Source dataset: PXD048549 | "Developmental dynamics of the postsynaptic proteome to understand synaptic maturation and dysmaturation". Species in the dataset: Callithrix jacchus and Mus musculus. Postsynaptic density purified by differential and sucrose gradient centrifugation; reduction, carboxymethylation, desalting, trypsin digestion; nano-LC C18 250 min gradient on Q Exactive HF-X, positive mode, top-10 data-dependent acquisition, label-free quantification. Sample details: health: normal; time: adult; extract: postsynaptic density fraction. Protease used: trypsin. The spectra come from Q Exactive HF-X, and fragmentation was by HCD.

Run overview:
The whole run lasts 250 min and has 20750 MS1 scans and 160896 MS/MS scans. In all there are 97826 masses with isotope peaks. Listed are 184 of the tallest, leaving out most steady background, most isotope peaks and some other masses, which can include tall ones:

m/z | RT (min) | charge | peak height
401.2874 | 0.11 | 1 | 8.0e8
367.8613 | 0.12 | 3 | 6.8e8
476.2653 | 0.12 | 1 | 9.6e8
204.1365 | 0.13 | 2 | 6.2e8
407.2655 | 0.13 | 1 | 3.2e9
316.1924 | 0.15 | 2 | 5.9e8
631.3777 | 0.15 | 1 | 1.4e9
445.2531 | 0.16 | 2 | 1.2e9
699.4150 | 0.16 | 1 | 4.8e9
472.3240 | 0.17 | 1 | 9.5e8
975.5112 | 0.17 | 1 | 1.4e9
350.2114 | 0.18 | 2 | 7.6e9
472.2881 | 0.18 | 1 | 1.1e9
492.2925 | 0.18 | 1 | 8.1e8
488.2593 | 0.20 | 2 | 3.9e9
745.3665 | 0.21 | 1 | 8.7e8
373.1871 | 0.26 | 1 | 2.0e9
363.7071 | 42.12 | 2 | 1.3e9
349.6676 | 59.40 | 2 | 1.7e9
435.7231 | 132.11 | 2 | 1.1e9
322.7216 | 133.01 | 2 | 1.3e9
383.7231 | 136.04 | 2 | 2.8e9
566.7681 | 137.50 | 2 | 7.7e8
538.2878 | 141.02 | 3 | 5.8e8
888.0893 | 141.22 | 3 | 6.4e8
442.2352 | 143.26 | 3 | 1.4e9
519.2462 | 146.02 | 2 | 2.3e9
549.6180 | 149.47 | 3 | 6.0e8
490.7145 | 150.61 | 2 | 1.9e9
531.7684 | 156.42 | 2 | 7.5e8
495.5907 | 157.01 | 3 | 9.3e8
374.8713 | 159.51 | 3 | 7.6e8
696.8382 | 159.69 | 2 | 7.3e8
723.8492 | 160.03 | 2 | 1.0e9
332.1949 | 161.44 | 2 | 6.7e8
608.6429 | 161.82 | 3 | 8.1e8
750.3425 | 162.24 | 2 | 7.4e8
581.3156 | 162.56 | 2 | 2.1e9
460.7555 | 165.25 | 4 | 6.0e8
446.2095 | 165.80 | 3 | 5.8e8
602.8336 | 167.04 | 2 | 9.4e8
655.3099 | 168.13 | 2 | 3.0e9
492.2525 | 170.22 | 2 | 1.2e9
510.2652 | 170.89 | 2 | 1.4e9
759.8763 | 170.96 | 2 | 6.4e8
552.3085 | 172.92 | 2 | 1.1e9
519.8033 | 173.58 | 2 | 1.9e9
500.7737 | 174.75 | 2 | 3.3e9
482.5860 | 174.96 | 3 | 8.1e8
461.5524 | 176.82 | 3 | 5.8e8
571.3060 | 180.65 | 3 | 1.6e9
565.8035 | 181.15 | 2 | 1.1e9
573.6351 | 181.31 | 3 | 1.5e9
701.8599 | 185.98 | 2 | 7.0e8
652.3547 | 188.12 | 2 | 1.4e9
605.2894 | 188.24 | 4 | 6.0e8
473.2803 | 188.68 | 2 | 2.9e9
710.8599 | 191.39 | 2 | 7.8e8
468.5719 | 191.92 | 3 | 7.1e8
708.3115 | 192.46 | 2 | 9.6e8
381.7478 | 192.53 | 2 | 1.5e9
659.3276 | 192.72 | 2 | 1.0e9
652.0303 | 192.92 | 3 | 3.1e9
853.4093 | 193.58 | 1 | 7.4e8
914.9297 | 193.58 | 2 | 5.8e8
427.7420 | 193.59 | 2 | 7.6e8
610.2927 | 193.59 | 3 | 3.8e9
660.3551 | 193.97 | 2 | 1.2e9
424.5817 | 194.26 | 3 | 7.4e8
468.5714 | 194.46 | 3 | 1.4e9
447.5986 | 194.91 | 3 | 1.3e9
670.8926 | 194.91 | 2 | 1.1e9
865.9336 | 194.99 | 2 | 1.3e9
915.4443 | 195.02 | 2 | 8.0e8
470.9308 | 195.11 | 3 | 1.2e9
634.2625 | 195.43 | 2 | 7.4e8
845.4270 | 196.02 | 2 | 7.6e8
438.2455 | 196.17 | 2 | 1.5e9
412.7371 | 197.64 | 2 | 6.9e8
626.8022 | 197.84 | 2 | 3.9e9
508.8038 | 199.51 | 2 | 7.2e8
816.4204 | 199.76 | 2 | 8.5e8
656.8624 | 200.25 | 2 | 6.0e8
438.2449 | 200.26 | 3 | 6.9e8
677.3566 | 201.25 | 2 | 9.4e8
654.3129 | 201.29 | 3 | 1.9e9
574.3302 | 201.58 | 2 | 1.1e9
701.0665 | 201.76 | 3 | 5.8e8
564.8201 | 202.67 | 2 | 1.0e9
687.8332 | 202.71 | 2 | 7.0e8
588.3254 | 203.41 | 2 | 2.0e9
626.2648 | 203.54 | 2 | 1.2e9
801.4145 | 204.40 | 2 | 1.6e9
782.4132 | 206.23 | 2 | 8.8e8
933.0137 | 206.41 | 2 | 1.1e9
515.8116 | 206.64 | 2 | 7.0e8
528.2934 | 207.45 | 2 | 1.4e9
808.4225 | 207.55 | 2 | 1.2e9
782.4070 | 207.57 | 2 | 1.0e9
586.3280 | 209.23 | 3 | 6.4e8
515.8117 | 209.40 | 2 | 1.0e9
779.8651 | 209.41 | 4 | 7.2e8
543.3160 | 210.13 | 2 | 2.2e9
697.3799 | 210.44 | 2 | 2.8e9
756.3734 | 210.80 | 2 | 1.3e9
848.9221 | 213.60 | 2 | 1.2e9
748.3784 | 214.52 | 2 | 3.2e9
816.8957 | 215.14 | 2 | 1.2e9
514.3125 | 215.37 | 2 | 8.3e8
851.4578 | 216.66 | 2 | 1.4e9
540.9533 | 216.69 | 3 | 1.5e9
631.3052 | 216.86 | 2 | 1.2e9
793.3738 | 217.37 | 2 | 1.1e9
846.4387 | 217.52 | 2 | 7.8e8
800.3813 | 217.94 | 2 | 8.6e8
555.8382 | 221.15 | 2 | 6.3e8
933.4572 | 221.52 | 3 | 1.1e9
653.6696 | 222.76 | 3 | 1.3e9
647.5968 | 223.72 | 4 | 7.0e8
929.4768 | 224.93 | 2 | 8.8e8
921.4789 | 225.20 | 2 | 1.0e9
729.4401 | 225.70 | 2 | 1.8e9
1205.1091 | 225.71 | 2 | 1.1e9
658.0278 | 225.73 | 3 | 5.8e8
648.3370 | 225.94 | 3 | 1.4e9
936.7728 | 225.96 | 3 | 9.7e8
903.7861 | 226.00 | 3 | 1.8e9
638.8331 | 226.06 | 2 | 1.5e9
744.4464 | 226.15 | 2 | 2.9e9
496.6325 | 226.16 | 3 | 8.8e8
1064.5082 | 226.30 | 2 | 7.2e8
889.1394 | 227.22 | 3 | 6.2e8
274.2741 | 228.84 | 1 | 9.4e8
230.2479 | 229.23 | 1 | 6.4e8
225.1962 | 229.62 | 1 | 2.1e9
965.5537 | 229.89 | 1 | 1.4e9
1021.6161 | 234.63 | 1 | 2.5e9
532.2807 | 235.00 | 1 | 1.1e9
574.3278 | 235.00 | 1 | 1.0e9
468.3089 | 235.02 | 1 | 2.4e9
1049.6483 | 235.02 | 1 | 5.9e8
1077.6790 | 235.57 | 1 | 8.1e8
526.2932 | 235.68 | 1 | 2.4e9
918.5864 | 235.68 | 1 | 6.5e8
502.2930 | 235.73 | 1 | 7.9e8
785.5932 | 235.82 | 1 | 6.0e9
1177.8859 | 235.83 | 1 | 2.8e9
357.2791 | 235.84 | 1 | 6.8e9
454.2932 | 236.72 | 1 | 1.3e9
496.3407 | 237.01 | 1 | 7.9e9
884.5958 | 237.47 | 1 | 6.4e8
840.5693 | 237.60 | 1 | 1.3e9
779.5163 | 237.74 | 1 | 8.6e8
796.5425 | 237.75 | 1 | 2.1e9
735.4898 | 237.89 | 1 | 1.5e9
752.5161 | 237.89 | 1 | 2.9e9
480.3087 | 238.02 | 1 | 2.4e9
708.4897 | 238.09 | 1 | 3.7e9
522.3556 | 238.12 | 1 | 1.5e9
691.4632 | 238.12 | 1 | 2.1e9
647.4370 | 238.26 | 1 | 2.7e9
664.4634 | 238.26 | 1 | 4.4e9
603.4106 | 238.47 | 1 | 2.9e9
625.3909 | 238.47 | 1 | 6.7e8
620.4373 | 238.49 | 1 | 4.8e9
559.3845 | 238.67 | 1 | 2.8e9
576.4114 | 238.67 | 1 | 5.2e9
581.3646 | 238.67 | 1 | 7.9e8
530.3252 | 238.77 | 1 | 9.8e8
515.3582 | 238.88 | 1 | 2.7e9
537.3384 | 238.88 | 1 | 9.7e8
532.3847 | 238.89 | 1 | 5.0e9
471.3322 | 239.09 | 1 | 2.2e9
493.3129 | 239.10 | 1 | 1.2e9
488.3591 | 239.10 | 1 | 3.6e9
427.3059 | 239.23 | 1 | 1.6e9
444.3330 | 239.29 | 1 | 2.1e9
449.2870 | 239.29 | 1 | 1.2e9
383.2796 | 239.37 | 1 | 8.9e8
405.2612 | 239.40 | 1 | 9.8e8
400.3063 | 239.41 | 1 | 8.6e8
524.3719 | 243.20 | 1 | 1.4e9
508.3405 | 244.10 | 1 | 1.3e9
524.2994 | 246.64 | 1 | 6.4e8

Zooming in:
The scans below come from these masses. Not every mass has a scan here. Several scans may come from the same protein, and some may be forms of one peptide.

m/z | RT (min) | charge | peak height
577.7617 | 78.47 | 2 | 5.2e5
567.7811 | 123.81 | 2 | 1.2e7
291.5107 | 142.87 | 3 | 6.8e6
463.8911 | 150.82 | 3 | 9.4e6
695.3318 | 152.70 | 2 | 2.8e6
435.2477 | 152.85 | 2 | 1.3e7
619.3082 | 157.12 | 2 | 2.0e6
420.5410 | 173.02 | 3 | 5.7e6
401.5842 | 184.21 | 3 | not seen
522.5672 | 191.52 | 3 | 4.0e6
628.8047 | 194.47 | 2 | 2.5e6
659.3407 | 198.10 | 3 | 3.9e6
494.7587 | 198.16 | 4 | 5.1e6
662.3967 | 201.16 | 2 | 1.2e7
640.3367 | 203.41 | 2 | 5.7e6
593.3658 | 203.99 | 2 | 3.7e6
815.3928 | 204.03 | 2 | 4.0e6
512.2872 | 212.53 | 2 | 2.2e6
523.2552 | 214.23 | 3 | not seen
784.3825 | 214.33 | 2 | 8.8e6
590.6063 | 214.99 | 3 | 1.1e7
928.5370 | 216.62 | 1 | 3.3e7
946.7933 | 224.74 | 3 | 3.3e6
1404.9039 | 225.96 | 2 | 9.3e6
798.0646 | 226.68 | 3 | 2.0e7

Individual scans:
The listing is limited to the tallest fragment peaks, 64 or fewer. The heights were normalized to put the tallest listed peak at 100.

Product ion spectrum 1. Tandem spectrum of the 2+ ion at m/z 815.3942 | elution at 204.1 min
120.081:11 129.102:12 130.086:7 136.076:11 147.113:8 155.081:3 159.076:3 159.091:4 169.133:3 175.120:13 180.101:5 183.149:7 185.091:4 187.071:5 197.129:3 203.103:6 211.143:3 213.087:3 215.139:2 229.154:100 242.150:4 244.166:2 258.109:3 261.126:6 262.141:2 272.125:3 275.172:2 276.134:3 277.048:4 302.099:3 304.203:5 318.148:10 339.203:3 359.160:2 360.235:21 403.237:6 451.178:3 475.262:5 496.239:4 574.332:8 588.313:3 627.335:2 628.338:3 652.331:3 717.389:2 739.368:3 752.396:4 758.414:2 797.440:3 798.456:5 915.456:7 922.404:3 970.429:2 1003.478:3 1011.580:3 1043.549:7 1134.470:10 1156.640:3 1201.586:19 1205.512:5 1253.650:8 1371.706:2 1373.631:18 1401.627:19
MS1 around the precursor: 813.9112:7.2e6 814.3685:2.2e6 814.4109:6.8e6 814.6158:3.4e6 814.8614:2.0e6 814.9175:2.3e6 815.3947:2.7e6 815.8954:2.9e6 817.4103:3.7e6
Best match: DADSTEFRPDAPVPL (confidence 0.99)
Protein: CTP synthase (CTPS2, A0A5F4WHC4)
Peak assignments: 120.081: imm F, 159.076: a2, 187.071: b2, 211.143: y2-H2O, 229.154: y2, 302.099: b3, 922.404: b8, 1011.580: y9, 1134.470: b10, 1205.512: b11, 1373.631: a13, 1401.627: b13

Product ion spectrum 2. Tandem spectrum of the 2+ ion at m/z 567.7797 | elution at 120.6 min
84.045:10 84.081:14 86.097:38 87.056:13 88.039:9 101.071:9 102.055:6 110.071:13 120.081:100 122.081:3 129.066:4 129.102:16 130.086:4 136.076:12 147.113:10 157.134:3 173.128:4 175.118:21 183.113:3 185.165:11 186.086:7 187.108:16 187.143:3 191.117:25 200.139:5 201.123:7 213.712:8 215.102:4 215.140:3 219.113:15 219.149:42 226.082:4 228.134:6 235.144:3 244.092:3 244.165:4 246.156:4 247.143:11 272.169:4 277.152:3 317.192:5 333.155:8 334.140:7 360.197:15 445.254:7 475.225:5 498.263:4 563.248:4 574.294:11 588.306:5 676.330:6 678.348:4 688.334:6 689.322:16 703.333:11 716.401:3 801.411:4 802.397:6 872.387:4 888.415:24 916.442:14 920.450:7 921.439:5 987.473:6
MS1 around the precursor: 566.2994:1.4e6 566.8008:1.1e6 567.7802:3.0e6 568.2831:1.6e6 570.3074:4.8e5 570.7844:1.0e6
Best match: FVGQDIDGQR (confidence 0.99)
Protein: CTP synthase (CTPS2, A0A5F4WHC4)
Peak assignments: 84.045: imm Q-NH3, 86.097: imm L/I, 88.039: imm D, 101.071: imm Q, 120.081: imm F, 175.118: y1, 186.086: int. GQ, 219.149: a2, 244.092: int. QD, 247.143: b2, 360.197: y3, 475.225: y4, 588.306: y5, 703.333: y6, 888.415: y8, 987.473: y9

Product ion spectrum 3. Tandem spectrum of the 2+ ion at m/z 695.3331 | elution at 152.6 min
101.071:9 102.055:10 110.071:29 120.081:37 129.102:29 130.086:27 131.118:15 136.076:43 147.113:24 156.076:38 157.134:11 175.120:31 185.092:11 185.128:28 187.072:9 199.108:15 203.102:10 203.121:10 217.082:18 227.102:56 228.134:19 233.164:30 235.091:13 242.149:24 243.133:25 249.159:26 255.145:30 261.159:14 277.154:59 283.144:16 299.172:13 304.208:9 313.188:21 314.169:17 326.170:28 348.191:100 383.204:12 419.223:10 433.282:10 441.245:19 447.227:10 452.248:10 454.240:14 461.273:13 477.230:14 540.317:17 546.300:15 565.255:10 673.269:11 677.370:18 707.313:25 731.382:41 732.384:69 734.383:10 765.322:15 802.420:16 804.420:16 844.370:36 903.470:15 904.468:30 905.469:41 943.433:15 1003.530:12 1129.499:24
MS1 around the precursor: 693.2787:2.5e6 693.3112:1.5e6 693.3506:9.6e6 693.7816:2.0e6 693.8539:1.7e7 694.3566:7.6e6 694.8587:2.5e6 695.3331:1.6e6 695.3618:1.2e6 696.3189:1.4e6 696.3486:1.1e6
Best match: FLGEVHC[Carboxymethyl]GTNVR (confidence 0.99)
Protein: Protein-arginine deiminase (PADI2, U3ELW7)
Peak assignments: 102.055: imm E, 110.071: imm H, 120.081: imm F, 175.120: y1, 233.164: a2, 261.159: b2, 447.227: b4, 546.300: b5, 565.255: y10++, 707.313: y6, 844.370: b7, 943.433: y8, 1129.499: y10

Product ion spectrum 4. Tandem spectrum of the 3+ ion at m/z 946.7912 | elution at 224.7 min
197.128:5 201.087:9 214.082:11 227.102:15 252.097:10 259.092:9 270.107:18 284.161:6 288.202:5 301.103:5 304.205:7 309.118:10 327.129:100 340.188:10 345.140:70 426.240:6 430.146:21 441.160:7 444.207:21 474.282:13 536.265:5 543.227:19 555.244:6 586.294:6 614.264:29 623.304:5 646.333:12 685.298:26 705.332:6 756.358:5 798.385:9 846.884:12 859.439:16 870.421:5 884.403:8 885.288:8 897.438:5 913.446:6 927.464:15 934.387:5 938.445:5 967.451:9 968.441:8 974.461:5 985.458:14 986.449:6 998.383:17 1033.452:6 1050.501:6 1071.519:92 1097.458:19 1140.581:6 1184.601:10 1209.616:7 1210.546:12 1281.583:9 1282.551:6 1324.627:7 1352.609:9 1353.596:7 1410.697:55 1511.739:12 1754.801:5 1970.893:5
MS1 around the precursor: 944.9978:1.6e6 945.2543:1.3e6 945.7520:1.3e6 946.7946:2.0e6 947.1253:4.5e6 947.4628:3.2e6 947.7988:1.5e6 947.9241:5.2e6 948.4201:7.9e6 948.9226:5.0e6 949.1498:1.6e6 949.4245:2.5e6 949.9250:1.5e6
Best match: [Acetyl]-ASSGVPVSAAGSANETPEIPDNVGDWLR (confidence 0.99)
Protein: Mitochondrial import receptor subunit TOM6 homolog (PRICKLE4_2, B0KWN3)
Peak assignments: 197.128: int. VP, 201.087: b2, 227.102: int. PE, 270.107: b3-H2O, 284.161: int. PVS, 288.202: y2, 327.129: b4-H2O, 340.188: int. PEI, 345.140: b4, 444.207: b5, 474.282: y3, 536.265: y9++, 646.333: y5, 798.385: b9, 859.439: y7, 913.446: y16++, 974.461: y8, 985.458: y18++, 1071.519: y9, 1184.601: y10, 1410.697: y12, 1511.739: y13, 1754.801: y15

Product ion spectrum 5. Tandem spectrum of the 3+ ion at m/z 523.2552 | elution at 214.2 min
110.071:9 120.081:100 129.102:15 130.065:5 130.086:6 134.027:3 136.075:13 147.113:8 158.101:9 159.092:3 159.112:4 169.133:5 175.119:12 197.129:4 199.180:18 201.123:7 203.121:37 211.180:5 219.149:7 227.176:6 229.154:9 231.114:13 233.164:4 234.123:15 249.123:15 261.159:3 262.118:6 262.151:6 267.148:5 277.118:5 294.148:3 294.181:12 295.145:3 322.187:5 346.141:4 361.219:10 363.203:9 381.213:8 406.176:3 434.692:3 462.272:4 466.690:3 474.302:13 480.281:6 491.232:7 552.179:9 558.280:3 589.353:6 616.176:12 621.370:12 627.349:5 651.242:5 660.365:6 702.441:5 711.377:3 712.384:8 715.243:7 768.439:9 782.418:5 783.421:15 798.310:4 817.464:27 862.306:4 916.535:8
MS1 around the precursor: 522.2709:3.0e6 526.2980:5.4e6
Best match: ILPPVSVFVC[Carboxymethyl]C[Carboxymethyl]M[Oxidation]K (confidence 0.80)
Protein: Protein-arginine deiminase (PADI2, U3ELW7), if the peptide is right
Peak assignments: 120.081: imm F, 129.102: y1-H2O, 130.086: y1-NH3, 147.113: y1, 199.180: a2, 227.176: b2, 277.118: y2-NH3, 294.148: y2, 294.181: int. PPV, 381.213: int. PPVS, 480.281: int. PPVSV, 552.179: y4-CH4SO, 616.176: y4, 627.349: int. PPVSVF, 651.242: y5-CH4SO, 715.243: y5, 798.310: y6-CH4SO, 862.306: y6

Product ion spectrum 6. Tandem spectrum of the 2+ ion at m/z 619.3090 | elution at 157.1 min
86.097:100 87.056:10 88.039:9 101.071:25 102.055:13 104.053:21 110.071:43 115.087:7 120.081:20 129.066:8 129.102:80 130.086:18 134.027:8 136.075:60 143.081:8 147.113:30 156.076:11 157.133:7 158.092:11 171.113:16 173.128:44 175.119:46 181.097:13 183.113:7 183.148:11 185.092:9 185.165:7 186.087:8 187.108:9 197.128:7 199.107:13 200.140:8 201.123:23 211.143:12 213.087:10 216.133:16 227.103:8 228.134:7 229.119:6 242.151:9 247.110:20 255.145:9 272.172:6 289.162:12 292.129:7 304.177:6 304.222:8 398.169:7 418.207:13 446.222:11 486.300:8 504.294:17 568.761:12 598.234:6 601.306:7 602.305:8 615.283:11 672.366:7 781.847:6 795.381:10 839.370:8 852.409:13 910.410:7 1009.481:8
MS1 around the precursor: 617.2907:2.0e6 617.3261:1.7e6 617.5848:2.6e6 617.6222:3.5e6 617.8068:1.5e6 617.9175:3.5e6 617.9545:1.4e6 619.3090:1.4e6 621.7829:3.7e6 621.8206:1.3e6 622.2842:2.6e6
Best match: SLNAGSLTMSEK (confidence 0.70)
Protein: UTP--glucose-1-phosphate uridylyltransferase (Ugp2, Q91ZJ5, Mus musculus), if the peptide is right
Peak assignments: 86.097: imm L/I, 87.056: imm N, 102.055: imm E, 104.053: imm M, 129.102: y1-H2O, 130.086: y1-NH3, 147.113: y1, 173.128: a2, 183.113: b2-H2O, 201.123: b2, 795.381: y7, 852.409: y8

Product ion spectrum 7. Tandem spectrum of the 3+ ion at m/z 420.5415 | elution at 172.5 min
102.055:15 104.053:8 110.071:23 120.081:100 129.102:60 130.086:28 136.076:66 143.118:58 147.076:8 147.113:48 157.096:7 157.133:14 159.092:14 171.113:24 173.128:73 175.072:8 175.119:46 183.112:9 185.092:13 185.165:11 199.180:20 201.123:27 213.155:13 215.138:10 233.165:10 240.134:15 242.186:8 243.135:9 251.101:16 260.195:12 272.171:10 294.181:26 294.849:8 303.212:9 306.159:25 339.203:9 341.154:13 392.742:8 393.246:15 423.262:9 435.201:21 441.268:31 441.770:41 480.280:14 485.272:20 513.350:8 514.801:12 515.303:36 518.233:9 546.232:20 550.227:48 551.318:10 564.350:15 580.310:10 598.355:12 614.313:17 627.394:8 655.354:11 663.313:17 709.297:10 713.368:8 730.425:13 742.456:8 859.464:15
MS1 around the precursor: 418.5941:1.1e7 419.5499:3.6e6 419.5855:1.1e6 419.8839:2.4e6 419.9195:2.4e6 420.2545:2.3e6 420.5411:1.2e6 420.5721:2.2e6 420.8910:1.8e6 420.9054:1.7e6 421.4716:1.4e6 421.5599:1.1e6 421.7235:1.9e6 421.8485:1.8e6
Best match: LRDC[Carboxymethyl]YASVFK (confidence 0.99)
Protein: CTP synthase (CTPS2, A0A5F4WHC4)
Peak assignments: 120.081: imm F, 129.102: y1-H2O, 130.086: y1-NH3, 136.076: imm Y, 147.113: y1, 294.181: y2, 393.246: y3, 480.280: y4, 546.232: b4, 551.318: y5, 709.297: b5

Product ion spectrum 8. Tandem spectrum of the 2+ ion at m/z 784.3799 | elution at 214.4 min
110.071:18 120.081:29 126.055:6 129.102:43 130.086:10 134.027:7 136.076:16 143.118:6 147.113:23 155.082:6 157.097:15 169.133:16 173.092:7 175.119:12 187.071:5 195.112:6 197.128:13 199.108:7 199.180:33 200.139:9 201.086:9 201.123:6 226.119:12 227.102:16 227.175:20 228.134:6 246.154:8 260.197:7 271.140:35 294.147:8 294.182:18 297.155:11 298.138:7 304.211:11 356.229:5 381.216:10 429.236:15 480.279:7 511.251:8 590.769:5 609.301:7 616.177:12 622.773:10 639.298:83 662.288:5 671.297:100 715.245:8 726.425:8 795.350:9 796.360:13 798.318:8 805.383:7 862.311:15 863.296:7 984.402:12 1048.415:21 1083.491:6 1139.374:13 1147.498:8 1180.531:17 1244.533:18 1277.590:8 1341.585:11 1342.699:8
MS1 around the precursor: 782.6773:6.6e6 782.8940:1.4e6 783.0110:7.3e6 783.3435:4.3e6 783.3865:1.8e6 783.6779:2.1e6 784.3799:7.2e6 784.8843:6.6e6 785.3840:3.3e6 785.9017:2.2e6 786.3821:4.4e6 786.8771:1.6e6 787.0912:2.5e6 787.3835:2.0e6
Best match: ILPPVSVFVC[Carboxymethyl]C[Carboxymethyl]M[Oxidation]K (confidence 0.99)
Protein: Protein-arginine deiminase (PADI2, U3ELW7)
Peak assignments: 120.081: imm F, 129.102: y1-H2O, 130.086: y1-NH3, 147.113: y1, 199.180: a2, 227.175: b2, 294.147: y2, 294.182: int. PPV, 381.216: int. PPVS, 480.279: int. PPVSV, 590.769: y10-CH4SO++, 616.177: y4, 622.773: y10++, 639.298: y11-CH4SO++, 662.288: y11-H2O++, 671.297: y11++, 715.245: y5, 798.318: y6-CH4SO, 862.311: y6, 1048.415: y8, 1083.491: y9-CH4SO, 1180.531: y10-CH4SO, 1244.533: y10, 1277.590: y11-CH4SO, 1341.585: y11

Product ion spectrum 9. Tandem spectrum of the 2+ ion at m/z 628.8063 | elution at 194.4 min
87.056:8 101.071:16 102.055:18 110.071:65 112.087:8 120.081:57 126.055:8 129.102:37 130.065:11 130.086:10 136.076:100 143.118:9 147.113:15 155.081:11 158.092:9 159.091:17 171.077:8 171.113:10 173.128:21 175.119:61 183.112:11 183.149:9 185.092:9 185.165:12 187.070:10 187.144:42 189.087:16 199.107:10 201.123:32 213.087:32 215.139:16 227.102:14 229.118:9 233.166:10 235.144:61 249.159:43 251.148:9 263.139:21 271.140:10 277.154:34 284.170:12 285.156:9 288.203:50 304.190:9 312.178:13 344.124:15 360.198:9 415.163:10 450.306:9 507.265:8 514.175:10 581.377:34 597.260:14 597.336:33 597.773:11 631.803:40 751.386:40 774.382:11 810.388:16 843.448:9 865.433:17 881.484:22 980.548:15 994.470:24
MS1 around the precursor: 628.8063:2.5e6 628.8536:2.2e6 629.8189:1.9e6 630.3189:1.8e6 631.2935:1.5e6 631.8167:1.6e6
Best match: YVENPFFGQR (confidence 0.99)
Protein: Protein-arginine deiminase (PADI2, U3ELW7)
Peak assignments: 87.056: imm N, 101.071: imm Q, 102.055: imm E, 112.087: imm R-NH3, 120.081: imm F, 136.076: imm Y, 158.092: y1-NH3, 175.119: y1, 235.144: a2, 263.139: b2, 360.198: y3, 507.265: y4, 751.386: y6, 865.433: y7, 994.470: y8

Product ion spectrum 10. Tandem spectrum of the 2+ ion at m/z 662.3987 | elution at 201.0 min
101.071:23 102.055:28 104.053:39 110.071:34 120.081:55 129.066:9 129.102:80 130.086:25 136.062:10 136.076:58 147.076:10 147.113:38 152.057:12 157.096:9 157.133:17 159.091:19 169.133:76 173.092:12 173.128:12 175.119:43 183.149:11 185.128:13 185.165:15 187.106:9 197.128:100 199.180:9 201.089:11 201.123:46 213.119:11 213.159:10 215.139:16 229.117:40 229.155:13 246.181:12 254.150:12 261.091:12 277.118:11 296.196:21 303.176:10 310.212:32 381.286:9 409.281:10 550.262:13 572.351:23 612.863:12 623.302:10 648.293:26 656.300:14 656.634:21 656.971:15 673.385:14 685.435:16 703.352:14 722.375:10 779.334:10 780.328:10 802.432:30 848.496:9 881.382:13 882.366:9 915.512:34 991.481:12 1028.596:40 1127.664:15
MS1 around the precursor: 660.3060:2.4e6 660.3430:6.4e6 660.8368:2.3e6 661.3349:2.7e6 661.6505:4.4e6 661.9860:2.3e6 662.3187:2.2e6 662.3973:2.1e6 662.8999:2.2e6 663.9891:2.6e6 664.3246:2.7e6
Best match: VPVLLEEQGIVK (confidence 0.99)
Protein: CTP synthase (CTPS2, A0A5F4WHC4)
Peak assignments: 101.071: imm Q, 102.055: imm E, 129.102: y1-H2O, 130.086: y1-NH3, 147.113: y1, 169.133: a2, 197.128: b2, 229.155: y2-NH3, 246.181: y2, 296.196: b3, 310.212: int. PVL, 381.286: a4, 409.281: b4, 612.863: y11++, 673.385: y6, 802.432: y7, 915.512: y8, 1028.596: y9, 1127.664: y10

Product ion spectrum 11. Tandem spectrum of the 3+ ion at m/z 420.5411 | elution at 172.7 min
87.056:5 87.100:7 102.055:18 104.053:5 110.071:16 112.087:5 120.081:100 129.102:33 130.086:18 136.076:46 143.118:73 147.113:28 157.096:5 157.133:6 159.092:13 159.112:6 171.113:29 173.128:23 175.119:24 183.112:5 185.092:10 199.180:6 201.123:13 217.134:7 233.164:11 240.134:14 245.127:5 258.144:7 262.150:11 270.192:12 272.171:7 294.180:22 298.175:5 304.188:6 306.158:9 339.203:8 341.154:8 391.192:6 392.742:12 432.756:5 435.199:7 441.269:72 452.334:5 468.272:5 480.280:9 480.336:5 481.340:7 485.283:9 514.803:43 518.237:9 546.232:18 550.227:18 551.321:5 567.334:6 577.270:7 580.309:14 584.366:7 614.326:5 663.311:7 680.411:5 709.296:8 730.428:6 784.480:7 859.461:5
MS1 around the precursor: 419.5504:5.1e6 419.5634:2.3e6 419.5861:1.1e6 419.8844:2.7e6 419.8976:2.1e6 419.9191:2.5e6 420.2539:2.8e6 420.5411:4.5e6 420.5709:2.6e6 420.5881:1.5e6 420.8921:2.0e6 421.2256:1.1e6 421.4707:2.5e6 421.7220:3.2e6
Same precursor as scan 7 and at about the same time. Recurring here: that scan's b4, b5, y1, y2, y4 and y5.
Best match: LRDC[Carboxymethyl]YASVFK (confidence 0.99)
Protein: CTP synthase (CTPS2, A0A5F4WHC4)
Peak assignments: 112.087: imm R-NH3, 120.081: imm F, 129.102: y1-H2O, 130.086: y1-NH3, 136.076: imm Y, 147.113: y1, 240.134: int. ASV-H2O, 258.144: int. ASV, 270.192: b2, 294.180: y2, 480.280: y4, 518.237: a4, 546.232: b4, 551.321: y5, 709.296: b5

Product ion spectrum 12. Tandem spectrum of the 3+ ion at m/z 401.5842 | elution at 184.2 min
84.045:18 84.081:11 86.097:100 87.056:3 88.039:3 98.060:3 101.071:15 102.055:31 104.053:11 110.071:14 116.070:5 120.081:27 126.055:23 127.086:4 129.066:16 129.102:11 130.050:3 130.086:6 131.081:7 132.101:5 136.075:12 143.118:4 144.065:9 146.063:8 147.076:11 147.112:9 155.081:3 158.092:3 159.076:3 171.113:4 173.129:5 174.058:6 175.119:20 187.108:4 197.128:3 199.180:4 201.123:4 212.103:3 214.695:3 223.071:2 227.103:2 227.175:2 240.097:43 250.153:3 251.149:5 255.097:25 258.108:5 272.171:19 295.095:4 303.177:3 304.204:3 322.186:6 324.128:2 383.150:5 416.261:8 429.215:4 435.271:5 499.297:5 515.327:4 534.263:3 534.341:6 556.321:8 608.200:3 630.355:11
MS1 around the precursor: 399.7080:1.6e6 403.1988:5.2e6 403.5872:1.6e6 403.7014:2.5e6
Best match: LHALVIGPGLGR (confidence 0.99)
Protein: ATP-dependent (S)-NAD(P)H-hydrate dehydratase (CARKD, U3CAP2)
Peak assignments: 86.097: imm L/I, 110.071: imm H, 158.092: y1-NH3, 175.119: y1, 212.103: int. GPG, 250.153: y5++, 251.149: b2, 322.186: b3, 435.271: b4, 499.297: y5, 534.341: b5, 556.321: y6

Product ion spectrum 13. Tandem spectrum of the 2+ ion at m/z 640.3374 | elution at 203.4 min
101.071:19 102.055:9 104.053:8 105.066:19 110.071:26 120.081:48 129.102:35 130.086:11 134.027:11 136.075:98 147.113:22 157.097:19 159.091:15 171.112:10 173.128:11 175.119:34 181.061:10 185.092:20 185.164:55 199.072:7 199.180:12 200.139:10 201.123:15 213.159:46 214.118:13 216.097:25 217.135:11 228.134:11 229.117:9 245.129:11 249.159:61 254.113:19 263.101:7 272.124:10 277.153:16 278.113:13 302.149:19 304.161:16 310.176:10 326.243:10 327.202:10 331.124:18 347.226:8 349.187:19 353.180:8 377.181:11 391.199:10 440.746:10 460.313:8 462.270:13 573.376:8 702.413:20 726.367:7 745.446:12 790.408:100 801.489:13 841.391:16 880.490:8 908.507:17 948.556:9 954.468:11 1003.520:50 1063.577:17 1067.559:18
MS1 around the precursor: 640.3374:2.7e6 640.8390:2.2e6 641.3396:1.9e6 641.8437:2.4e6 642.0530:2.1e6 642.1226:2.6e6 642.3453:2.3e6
Best match: LYGGVPFIEER (confidence 0.99)
Protein: CTP synthase (CTPS2, A0A5F4WHC4)
Peak assignments: 102.055: imm E, 120.081: imm F, 136.075: imm Y, 175.119: y1, 214.118: int. GGV, 249.159: a2, 277.153: b2, 278.113: int. YGG, 304.161: y2, 377.181: int. YGGV, 391.199: b4, 790.408: y6, 1003.520: y9

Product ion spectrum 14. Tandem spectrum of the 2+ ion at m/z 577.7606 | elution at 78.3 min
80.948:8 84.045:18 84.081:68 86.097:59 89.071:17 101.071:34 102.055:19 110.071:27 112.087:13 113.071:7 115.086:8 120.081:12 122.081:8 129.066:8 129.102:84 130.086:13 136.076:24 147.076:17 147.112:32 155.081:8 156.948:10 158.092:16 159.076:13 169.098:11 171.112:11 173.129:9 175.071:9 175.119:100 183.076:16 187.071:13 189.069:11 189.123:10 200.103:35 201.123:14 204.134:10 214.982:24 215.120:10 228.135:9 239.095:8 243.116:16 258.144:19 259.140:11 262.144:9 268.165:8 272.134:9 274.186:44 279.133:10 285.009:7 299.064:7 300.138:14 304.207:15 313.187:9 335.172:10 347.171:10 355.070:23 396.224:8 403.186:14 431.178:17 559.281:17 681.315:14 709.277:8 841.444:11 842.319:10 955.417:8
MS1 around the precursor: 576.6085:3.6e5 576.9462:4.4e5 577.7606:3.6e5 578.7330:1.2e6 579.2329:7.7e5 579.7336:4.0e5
Best match: AQFVTC[Carboxymethyl]GQDK (confidence 0.90)
Protein: EMAP like 2 (EML2, F7IHP4)
Peak assignments: 84.045: imm Q-NH3, 84.081: imm K-NH3, 101.071: imm Q, 120.081: imm F, 129.102: y1-H2O, 130.086: y1-NH3, 147.112: y1, 183.076: b2-NH3, 200.103: b2, 347.171: b3, 709.277: y6, 955.417: y8

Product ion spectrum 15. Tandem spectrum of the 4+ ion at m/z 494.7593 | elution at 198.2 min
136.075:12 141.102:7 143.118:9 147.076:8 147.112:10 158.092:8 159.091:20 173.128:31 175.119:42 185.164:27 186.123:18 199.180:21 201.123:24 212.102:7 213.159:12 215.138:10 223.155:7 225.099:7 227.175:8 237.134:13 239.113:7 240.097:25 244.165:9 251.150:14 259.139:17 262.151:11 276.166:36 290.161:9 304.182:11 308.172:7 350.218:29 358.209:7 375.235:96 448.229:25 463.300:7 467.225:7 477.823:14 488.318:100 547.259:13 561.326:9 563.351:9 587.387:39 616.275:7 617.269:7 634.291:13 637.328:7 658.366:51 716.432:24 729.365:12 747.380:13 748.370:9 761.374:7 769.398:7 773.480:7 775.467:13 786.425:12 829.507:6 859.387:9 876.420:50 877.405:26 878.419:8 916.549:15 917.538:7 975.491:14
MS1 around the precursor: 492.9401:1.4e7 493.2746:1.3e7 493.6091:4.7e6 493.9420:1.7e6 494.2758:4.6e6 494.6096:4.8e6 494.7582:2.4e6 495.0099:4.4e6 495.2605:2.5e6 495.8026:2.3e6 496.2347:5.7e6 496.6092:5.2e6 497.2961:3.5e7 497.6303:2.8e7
Best match: LVHLWSSETHQPLWSR (confidence 0.99)
Protein: EMAP like 2 (EML2, F7IHP4)
Peak assignments: 158.092: y1-NH3, 159.091: imm W, 175.119: y1, 185.164: a2, 213.159: b2, 262.151: y2, 350.218: b3, 448.229: y3, 463.300: b4, 658.366: y5, 769.398: y6-NH3, 786.425: y6
Apparently also in the isolation window: EQGIHSLEVLVTR [z=3] - 276.166: y2, 375.235: y3, 488.318: y4, 587.387: y5, 716.432: y6, 829.507: y7, 916.549: y8

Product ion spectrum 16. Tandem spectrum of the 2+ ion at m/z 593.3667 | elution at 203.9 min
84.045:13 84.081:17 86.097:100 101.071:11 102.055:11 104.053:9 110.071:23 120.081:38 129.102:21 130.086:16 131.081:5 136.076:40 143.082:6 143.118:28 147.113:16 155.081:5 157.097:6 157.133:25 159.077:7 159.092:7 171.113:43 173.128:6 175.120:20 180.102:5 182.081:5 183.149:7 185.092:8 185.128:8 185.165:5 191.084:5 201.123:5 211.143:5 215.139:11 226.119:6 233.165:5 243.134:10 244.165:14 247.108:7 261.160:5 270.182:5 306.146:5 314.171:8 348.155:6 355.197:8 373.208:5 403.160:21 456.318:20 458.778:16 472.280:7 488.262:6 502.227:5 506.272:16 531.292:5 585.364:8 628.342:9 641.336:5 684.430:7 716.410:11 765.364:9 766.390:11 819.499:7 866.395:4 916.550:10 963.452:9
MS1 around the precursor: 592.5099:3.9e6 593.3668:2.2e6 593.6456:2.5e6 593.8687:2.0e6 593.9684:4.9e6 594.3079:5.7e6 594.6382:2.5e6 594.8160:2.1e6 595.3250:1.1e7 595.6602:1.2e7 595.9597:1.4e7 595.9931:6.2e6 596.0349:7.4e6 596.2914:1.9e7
Best match: AVVPSYIPLVK (confidence 0.99)
Protein: Oxygen-dependent coproporphyrinogen-III oxidase, mitochondrial (CPOX, A0A8I3VYR3)
Peak assignments: 84.081: imm K-NH3, 86.097: imm L/I, 129.102: y1-H2O, 130.086: y1-NH3, 136.076: imm Y, 143.118: a2, 147.113: y1, 171.113: b2, 270.182: b3, 348.155: int. PSY, 456.318: y4, 458.778: y8++, 819.499: y7, 916.550: y8

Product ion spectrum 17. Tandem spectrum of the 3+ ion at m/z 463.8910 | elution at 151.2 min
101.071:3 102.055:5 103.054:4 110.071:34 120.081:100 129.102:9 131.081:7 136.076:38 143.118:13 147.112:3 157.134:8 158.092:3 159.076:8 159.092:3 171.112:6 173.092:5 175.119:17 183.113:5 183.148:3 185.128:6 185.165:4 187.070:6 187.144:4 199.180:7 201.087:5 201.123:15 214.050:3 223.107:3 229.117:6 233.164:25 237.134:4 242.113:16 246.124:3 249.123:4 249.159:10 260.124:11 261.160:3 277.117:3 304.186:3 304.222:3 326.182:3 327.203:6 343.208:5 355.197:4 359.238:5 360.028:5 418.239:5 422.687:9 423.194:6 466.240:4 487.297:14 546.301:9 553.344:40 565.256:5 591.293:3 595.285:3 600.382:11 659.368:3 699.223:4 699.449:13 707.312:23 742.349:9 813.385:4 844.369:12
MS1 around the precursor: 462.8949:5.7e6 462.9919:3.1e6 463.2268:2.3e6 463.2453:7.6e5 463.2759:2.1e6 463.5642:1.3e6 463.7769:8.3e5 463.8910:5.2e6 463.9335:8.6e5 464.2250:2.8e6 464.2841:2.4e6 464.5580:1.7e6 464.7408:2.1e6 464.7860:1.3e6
The same neutral mass as scan 3, in a different charge state. Recurring here: scan 3's b2, b7, y1, y6 and y10++.
Best match: FLGEVHC[Carboxymethyl]GTNVR (confidence 0.90)
Protein: Protein-arginine deiminase (PADI2, U3ELW7)
Peak assignments: 102.055: imm E, 110.071: imm H, 120.081: imm F, 158.092: y1-NH3, 175.119: y1, 233.164: a2, 261.160: b2, 422.687: b7++, 565.256: y10++, 707.312: y6, 844.369: b7

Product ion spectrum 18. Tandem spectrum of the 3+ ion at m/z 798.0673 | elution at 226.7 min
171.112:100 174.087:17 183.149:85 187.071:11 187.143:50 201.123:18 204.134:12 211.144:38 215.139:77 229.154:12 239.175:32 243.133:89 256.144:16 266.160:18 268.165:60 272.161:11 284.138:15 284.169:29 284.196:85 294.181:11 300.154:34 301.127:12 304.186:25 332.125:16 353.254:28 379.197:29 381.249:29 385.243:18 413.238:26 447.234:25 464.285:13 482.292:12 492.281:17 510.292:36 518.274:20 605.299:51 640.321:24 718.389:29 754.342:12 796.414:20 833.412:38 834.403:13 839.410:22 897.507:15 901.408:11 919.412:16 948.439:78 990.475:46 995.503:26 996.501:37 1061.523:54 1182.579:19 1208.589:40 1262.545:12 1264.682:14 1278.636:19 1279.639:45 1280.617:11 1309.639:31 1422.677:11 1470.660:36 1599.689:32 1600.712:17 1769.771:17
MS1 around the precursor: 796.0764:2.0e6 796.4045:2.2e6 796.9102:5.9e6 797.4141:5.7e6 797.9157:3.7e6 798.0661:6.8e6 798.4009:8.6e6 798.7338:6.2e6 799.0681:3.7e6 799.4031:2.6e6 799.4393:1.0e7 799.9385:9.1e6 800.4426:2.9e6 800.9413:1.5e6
Best match: GLLEPLGLEC[Carboxymethyl]TFIDDISAYHK (confidence 0.90)
Protein: Protein-arginine deiminase (PADI2, U3ELW7)
Peak assignments: 171.112: b2, 183.149: int. PL-CO, 201.123: int. IS, 211.144: int. PL, 215.139: int. LE-CO, 243.133: int. LE, 266.160: y2-H2O, 268.165: int. PLG, 272.161: int. ISA, 284.169: y2, 284.196: b3, 300.154: int. GLE, 301.127: int. YH, 381.249: int. PLGL, 385.243: a4, 413.238: b4, 447.234: y3, 482.292: a5, 492.281: b5-H2O, 510.292: b5, 518.274: y4, 605.299: y5, 718.389: y6, 833.412: y7, 948.439: y8, 990.475: y17++, 1061.523: y9, 1208.589: y10, 1309.639: y11, 1470.660: y12, 1599.689: y13

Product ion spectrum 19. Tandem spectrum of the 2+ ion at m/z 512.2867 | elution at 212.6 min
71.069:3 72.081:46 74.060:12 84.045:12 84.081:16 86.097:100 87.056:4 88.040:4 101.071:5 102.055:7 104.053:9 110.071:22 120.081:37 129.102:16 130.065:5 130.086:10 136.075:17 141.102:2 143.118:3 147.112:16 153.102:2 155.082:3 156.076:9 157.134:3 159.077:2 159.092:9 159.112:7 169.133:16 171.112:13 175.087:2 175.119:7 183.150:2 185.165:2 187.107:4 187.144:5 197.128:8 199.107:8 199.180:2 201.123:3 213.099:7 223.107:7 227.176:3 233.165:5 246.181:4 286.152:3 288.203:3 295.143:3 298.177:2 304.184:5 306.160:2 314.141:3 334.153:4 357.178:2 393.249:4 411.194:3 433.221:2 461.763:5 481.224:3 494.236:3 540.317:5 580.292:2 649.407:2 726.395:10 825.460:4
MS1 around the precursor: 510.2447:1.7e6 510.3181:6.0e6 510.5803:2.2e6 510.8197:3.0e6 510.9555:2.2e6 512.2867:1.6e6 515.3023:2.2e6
Best match: TPVWFFVK (confidence 0.99)
Protein: Voltage-gated delayed rectifier potassium channel KCNH1 (Kcnh1, Q60603, Mus musculus)
Peak assignments: 72.081: imm V, 74.060: a1, 84.081: imm K-NH3, 120.081: imm F, 129.102: y1-H2O, 130.086: y1-NH3, 147.112: y1, 159.092: imm W, 171.112: a2, 199.107: b2, 246.181: y2, 298.177: b3, 393.249: y3, 433.221: int. VWF, 461.763: y7++, 481.224: int. WFF, 540.317: y4, 580.292: int. VWFF, 726.395: y5, 825.460: y6

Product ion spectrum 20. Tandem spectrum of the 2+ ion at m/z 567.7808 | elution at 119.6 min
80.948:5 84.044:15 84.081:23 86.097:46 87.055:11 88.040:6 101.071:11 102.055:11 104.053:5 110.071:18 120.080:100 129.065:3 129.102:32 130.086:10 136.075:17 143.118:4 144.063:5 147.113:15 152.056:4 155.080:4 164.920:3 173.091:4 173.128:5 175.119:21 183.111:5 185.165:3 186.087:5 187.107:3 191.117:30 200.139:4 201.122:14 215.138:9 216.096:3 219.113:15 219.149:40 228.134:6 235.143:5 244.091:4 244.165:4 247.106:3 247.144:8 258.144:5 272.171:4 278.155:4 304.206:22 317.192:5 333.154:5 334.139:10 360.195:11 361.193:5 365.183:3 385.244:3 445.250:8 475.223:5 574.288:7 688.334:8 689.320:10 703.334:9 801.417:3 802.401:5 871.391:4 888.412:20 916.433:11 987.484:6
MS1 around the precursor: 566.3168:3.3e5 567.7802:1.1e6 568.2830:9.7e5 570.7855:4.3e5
Same precursor as scan 2. Recurring here: that scan's b2, y1, y3, y4, y6, y8 and y9.
Best match: FVGQDIDGQR (confidence 0.99)
Protein: CTP synthase (CTPS2, A0A5F4WHC4)
Peak assignments: 84.044: imm Q-NH3, 86.097: imm L/I, 88.040: imm D, 101.071: imm Q, 120.080: imm F, 175.119: y1, 219.149: a2, 247.144: b2, 360.195: y3, 475.223: y4, 703.334: y6, 871.391: y8-NH3, 888.412: y8, 987.484: y9

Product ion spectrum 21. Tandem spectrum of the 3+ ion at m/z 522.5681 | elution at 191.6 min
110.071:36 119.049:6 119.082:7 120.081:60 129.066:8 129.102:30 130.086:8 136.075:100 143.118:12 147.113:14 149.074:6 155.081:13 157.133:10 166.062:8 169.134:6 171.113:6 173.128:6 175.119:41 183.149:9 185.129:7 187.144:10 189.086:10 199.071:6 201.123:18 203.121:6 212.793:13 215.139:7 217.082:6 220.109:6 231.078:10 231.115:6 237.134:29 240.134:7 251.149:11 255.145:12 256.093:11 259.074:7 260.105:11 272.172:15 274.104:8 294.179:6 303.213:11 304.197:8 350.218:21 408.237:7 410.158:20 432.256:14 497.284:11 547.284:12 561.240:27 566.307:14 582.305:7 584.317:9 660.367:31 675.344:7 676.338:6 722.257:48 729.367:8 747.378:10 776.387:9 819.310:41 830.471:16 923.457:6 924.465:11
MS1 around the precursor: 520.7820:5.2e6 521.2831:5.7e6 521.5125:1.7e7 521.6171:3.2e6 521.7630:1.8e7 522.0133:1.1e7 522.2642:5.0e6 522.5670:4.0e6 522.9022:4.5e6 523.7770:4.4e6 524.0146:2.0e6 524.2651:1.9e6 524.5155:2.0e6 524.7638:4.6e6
Best match: VHLFSYPC[Carboxymethyl]C[Carboxymethyl]QPR (confidence 0.99)
Protein: EMAP like 2 (EML2, F7IHP4)
Peak assignments: 110.071: imm H, 120.081: imm F, 136.075: imm Y, 175.119: y1, 231.078: int. PC[Carboxymethyl]-CO, 237.134: b2, 251.149: int. HL, 255.145: y2-NH3, 259.074: int. PC[Carboxymethyl], 272.172: y2, 350.218: b3, 410.158: y6++, 497.284: b4, 561.240: y4, 566.307: b5-H2O, 584.317: b5, 722.257: y5, 729.367: b6-H2O, 747.378: b6, 819.310: y6

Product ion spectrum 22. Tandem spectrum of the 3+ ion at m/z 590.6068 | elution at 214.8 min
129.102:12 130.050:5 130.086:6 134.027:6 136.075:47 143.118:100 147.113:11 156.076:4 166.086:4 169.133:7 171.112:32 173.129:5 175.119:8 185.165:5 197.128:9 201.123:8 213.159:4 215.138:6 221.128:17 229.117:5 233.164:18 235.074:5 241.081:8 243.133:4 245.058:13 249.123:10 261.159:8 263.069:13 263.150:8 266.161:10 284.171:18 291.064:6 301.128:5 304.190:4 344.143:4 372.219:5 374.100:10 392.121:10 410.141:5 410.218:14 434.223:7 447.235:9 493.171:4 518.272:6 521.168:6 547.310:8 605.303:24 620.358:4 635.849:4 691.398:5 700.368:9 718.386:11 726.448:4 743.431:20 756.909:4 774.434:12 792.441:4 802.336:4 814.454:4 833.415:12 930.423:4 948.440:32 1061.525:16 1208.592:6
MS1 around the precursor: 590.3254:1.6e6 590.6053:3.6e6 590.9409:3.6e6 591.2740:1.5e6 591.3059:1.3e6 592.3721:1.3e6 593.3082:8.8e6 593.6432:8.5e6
Relative to scan 18, the neutral mass is about 622.38 Da lighter. Recurring here: scan 18's y3, y4, y5, y6, y7, y8, y9 and y10.
Best match: GLEC[Carboxymethyl]TFIDDISAYHK (confidence 0.99)
Protein: Protein-arginine deiminase (PADI2, U3ELW7)
Peak assignments: 129.102: y1-H2O, 130.086: y1-NH3, 136.075: imm Y, 143.118: a2, 147.113: y1, 171.112: b2, 173.129: int. IS-CO, 201.123: int. IS, 215.138: int. LE-CO, 221.128: int. TF-CO, 229.117: int. ID, 233.164: int. FI-CO, 235.074: int. C[Carboxymethyl]T-CO, 243.133: int. LE, 245.058: int. C[Carboxymethyl]T-H2O, 249.123: int. TF, 261.159: int. FI, 263.069: int. C[Carboxymethyl]T, 266.161: y2-H2O, 284.171: y2, 291.064: int. EC[Carboxymethyl], 301.128: int. YH, 344.143: int. IDD, 410.141: int. C[Carboxymethyl]TF, 447.235: y3, 518.272: y4, 605.303: y5, 718.386: y6, 833.415: y7, 930.423: y8-H2O, 948.440: y8, 1061.525: y9, 1208.592: y10

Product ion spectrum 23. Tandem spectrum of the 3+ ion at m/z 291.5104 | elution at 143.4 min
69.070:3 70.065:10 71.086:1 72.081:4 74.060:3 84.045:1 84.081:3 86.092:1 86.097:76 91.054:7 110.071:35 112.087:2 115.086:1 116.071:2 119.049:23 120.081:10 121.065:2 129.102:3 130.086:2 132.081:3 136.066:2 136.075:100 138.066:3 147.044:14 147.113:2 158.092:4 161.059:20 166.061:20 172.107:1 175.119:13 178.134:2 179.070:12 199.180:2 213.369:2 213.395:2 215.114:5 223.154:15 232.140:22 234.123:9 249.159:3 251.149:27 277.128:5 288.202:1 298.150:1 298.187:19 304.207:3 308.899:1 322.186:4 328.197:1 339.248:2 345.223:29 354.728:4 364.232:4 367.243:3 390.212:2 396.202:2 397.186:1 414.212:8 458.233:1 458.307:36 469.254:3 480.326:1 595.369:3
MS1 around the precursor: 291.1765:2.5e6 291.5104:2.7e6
Best match: YIHILGR as its M+1 isotope (confidence 0.99)
Protein: Protein-arginine deiminase (PADI2, U3ELW7)
Peak assignments: 86.097: imm L/I, 110.071: imm H, 112.087: imm R-NH3, 136.075: imm Y, 158.092: y1-NH3, 175.119: y1, 215.114: y2-NH3, 223.154: int. IH-CO, 232.140: y2, 249.159: a2, 251.149: int. IH, 298.187: y5++, 328.197: y3-NH3, 345.223: y3, 354.728: y6++, 364.232: int. IHI, 396.202: b3-H2O, 414.212: b3, 458.307: y4, 595.369: y5

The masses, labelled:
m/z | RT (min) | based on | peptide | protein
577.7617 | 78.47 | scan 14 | AQFVTC[Carboxymethyl]GQDK | EML2
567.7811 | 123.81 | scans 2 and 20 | FVGQDIDGQR | CTPS2
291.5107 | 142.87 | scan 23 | YIHILGR as its M+1 isotope | PADI2
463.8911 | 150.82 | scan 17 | FLGEVHC[Carboxymethyl]GTNVR | PADI2
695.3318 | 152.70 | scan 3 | FLGEVHC[Carboxymethyl]GTNVR | PADI2
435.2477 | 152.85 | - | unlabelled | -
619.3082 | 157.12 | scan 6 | SLNAGSLTMSEK (uncertain) | Ugp2, if the peptide is right
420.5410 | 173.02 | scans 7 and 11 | LRDC[Carboxymethyl]YASVFK | CTPS2
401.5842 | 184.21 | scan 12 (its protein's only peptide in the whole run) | LHALVIGPGLGR | CARKD (rests on one peptide)
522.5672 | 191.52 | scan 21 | VHLFSYPC[Carboxymethyl]C[Carboxymethyl]QPR | EML2
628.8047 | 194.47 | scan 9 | YVENPFFGQR | PADI2
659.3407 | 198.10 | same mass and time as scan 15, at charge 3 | LVHLWSSETHQPLWSR | EML2
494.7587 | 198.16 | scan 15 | LVHLWSSETHQPLWSR | EML2
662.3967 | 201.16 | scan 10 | VPVLLEEQGIVK | CTPS2
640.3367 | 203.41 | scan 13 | LYGGVPFIEER | CTPS2
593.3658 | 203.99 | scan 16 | AVVPSYIPLVK | CPOX
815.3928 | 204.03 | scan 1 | DADSTEFRPDAPVPL | CTPS2
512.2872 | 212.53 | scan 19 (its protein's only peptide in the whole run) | TPVWFFVK | Kcnh1 (rests on one peptide)
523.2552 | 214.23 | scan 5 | ILPPVSVFVC[Carboxymethyl]C[Carboxymethyl]M[Oxidation]K (uncertain) | PADI2, if the peptide is right
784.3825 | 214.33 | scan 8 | ILPPVSVFVC[Carboxymethyl]C[Carboxymethyl]M[Oxidation]K | PADI2
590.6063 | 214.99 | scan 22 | GLEC[Carboxymethyl]TFIDDISAYHK | PADI2
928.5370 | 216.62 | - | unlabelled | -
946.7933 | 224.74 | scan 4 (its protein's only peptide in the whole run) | [Acetyl]-ASSGVPVSAAGSANETPEIPDNVGDWLR | Mitochondrial import receptor subunit TOM6 homolog (B0KWN3) (rests on one peptide)
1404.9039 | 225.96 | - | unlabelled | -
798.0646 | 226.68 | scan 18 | GLLEPLGLEC[Carboxymethyl]TFIDDISAYHK | PADI2

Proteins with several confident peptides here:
- Scans 1, 2, 7, 10, 11, 13 and 20: 5 peptides of CTP synthase (CTPS2, A0A5F4WHC4). These scans cover residues 252-263, 309-318, 417-431, 466-476 and 498-507 of its 908 residues.
- Scans 3, 8, 9, 17, 18, 22 and 23: 6 peptides of Protein-arginine deiminase (PADI2, U3ELW7). These scans cover residues 216-232, 303-315 and 620-652 of its 665 residues. Scan 5 may belong here too.
- Scans 14, 15 and 21: 3 peptides of EMAP like 2 (EML2, F7IHP4). These scans cover residues 590-615 and 797-808 of its 849 residues.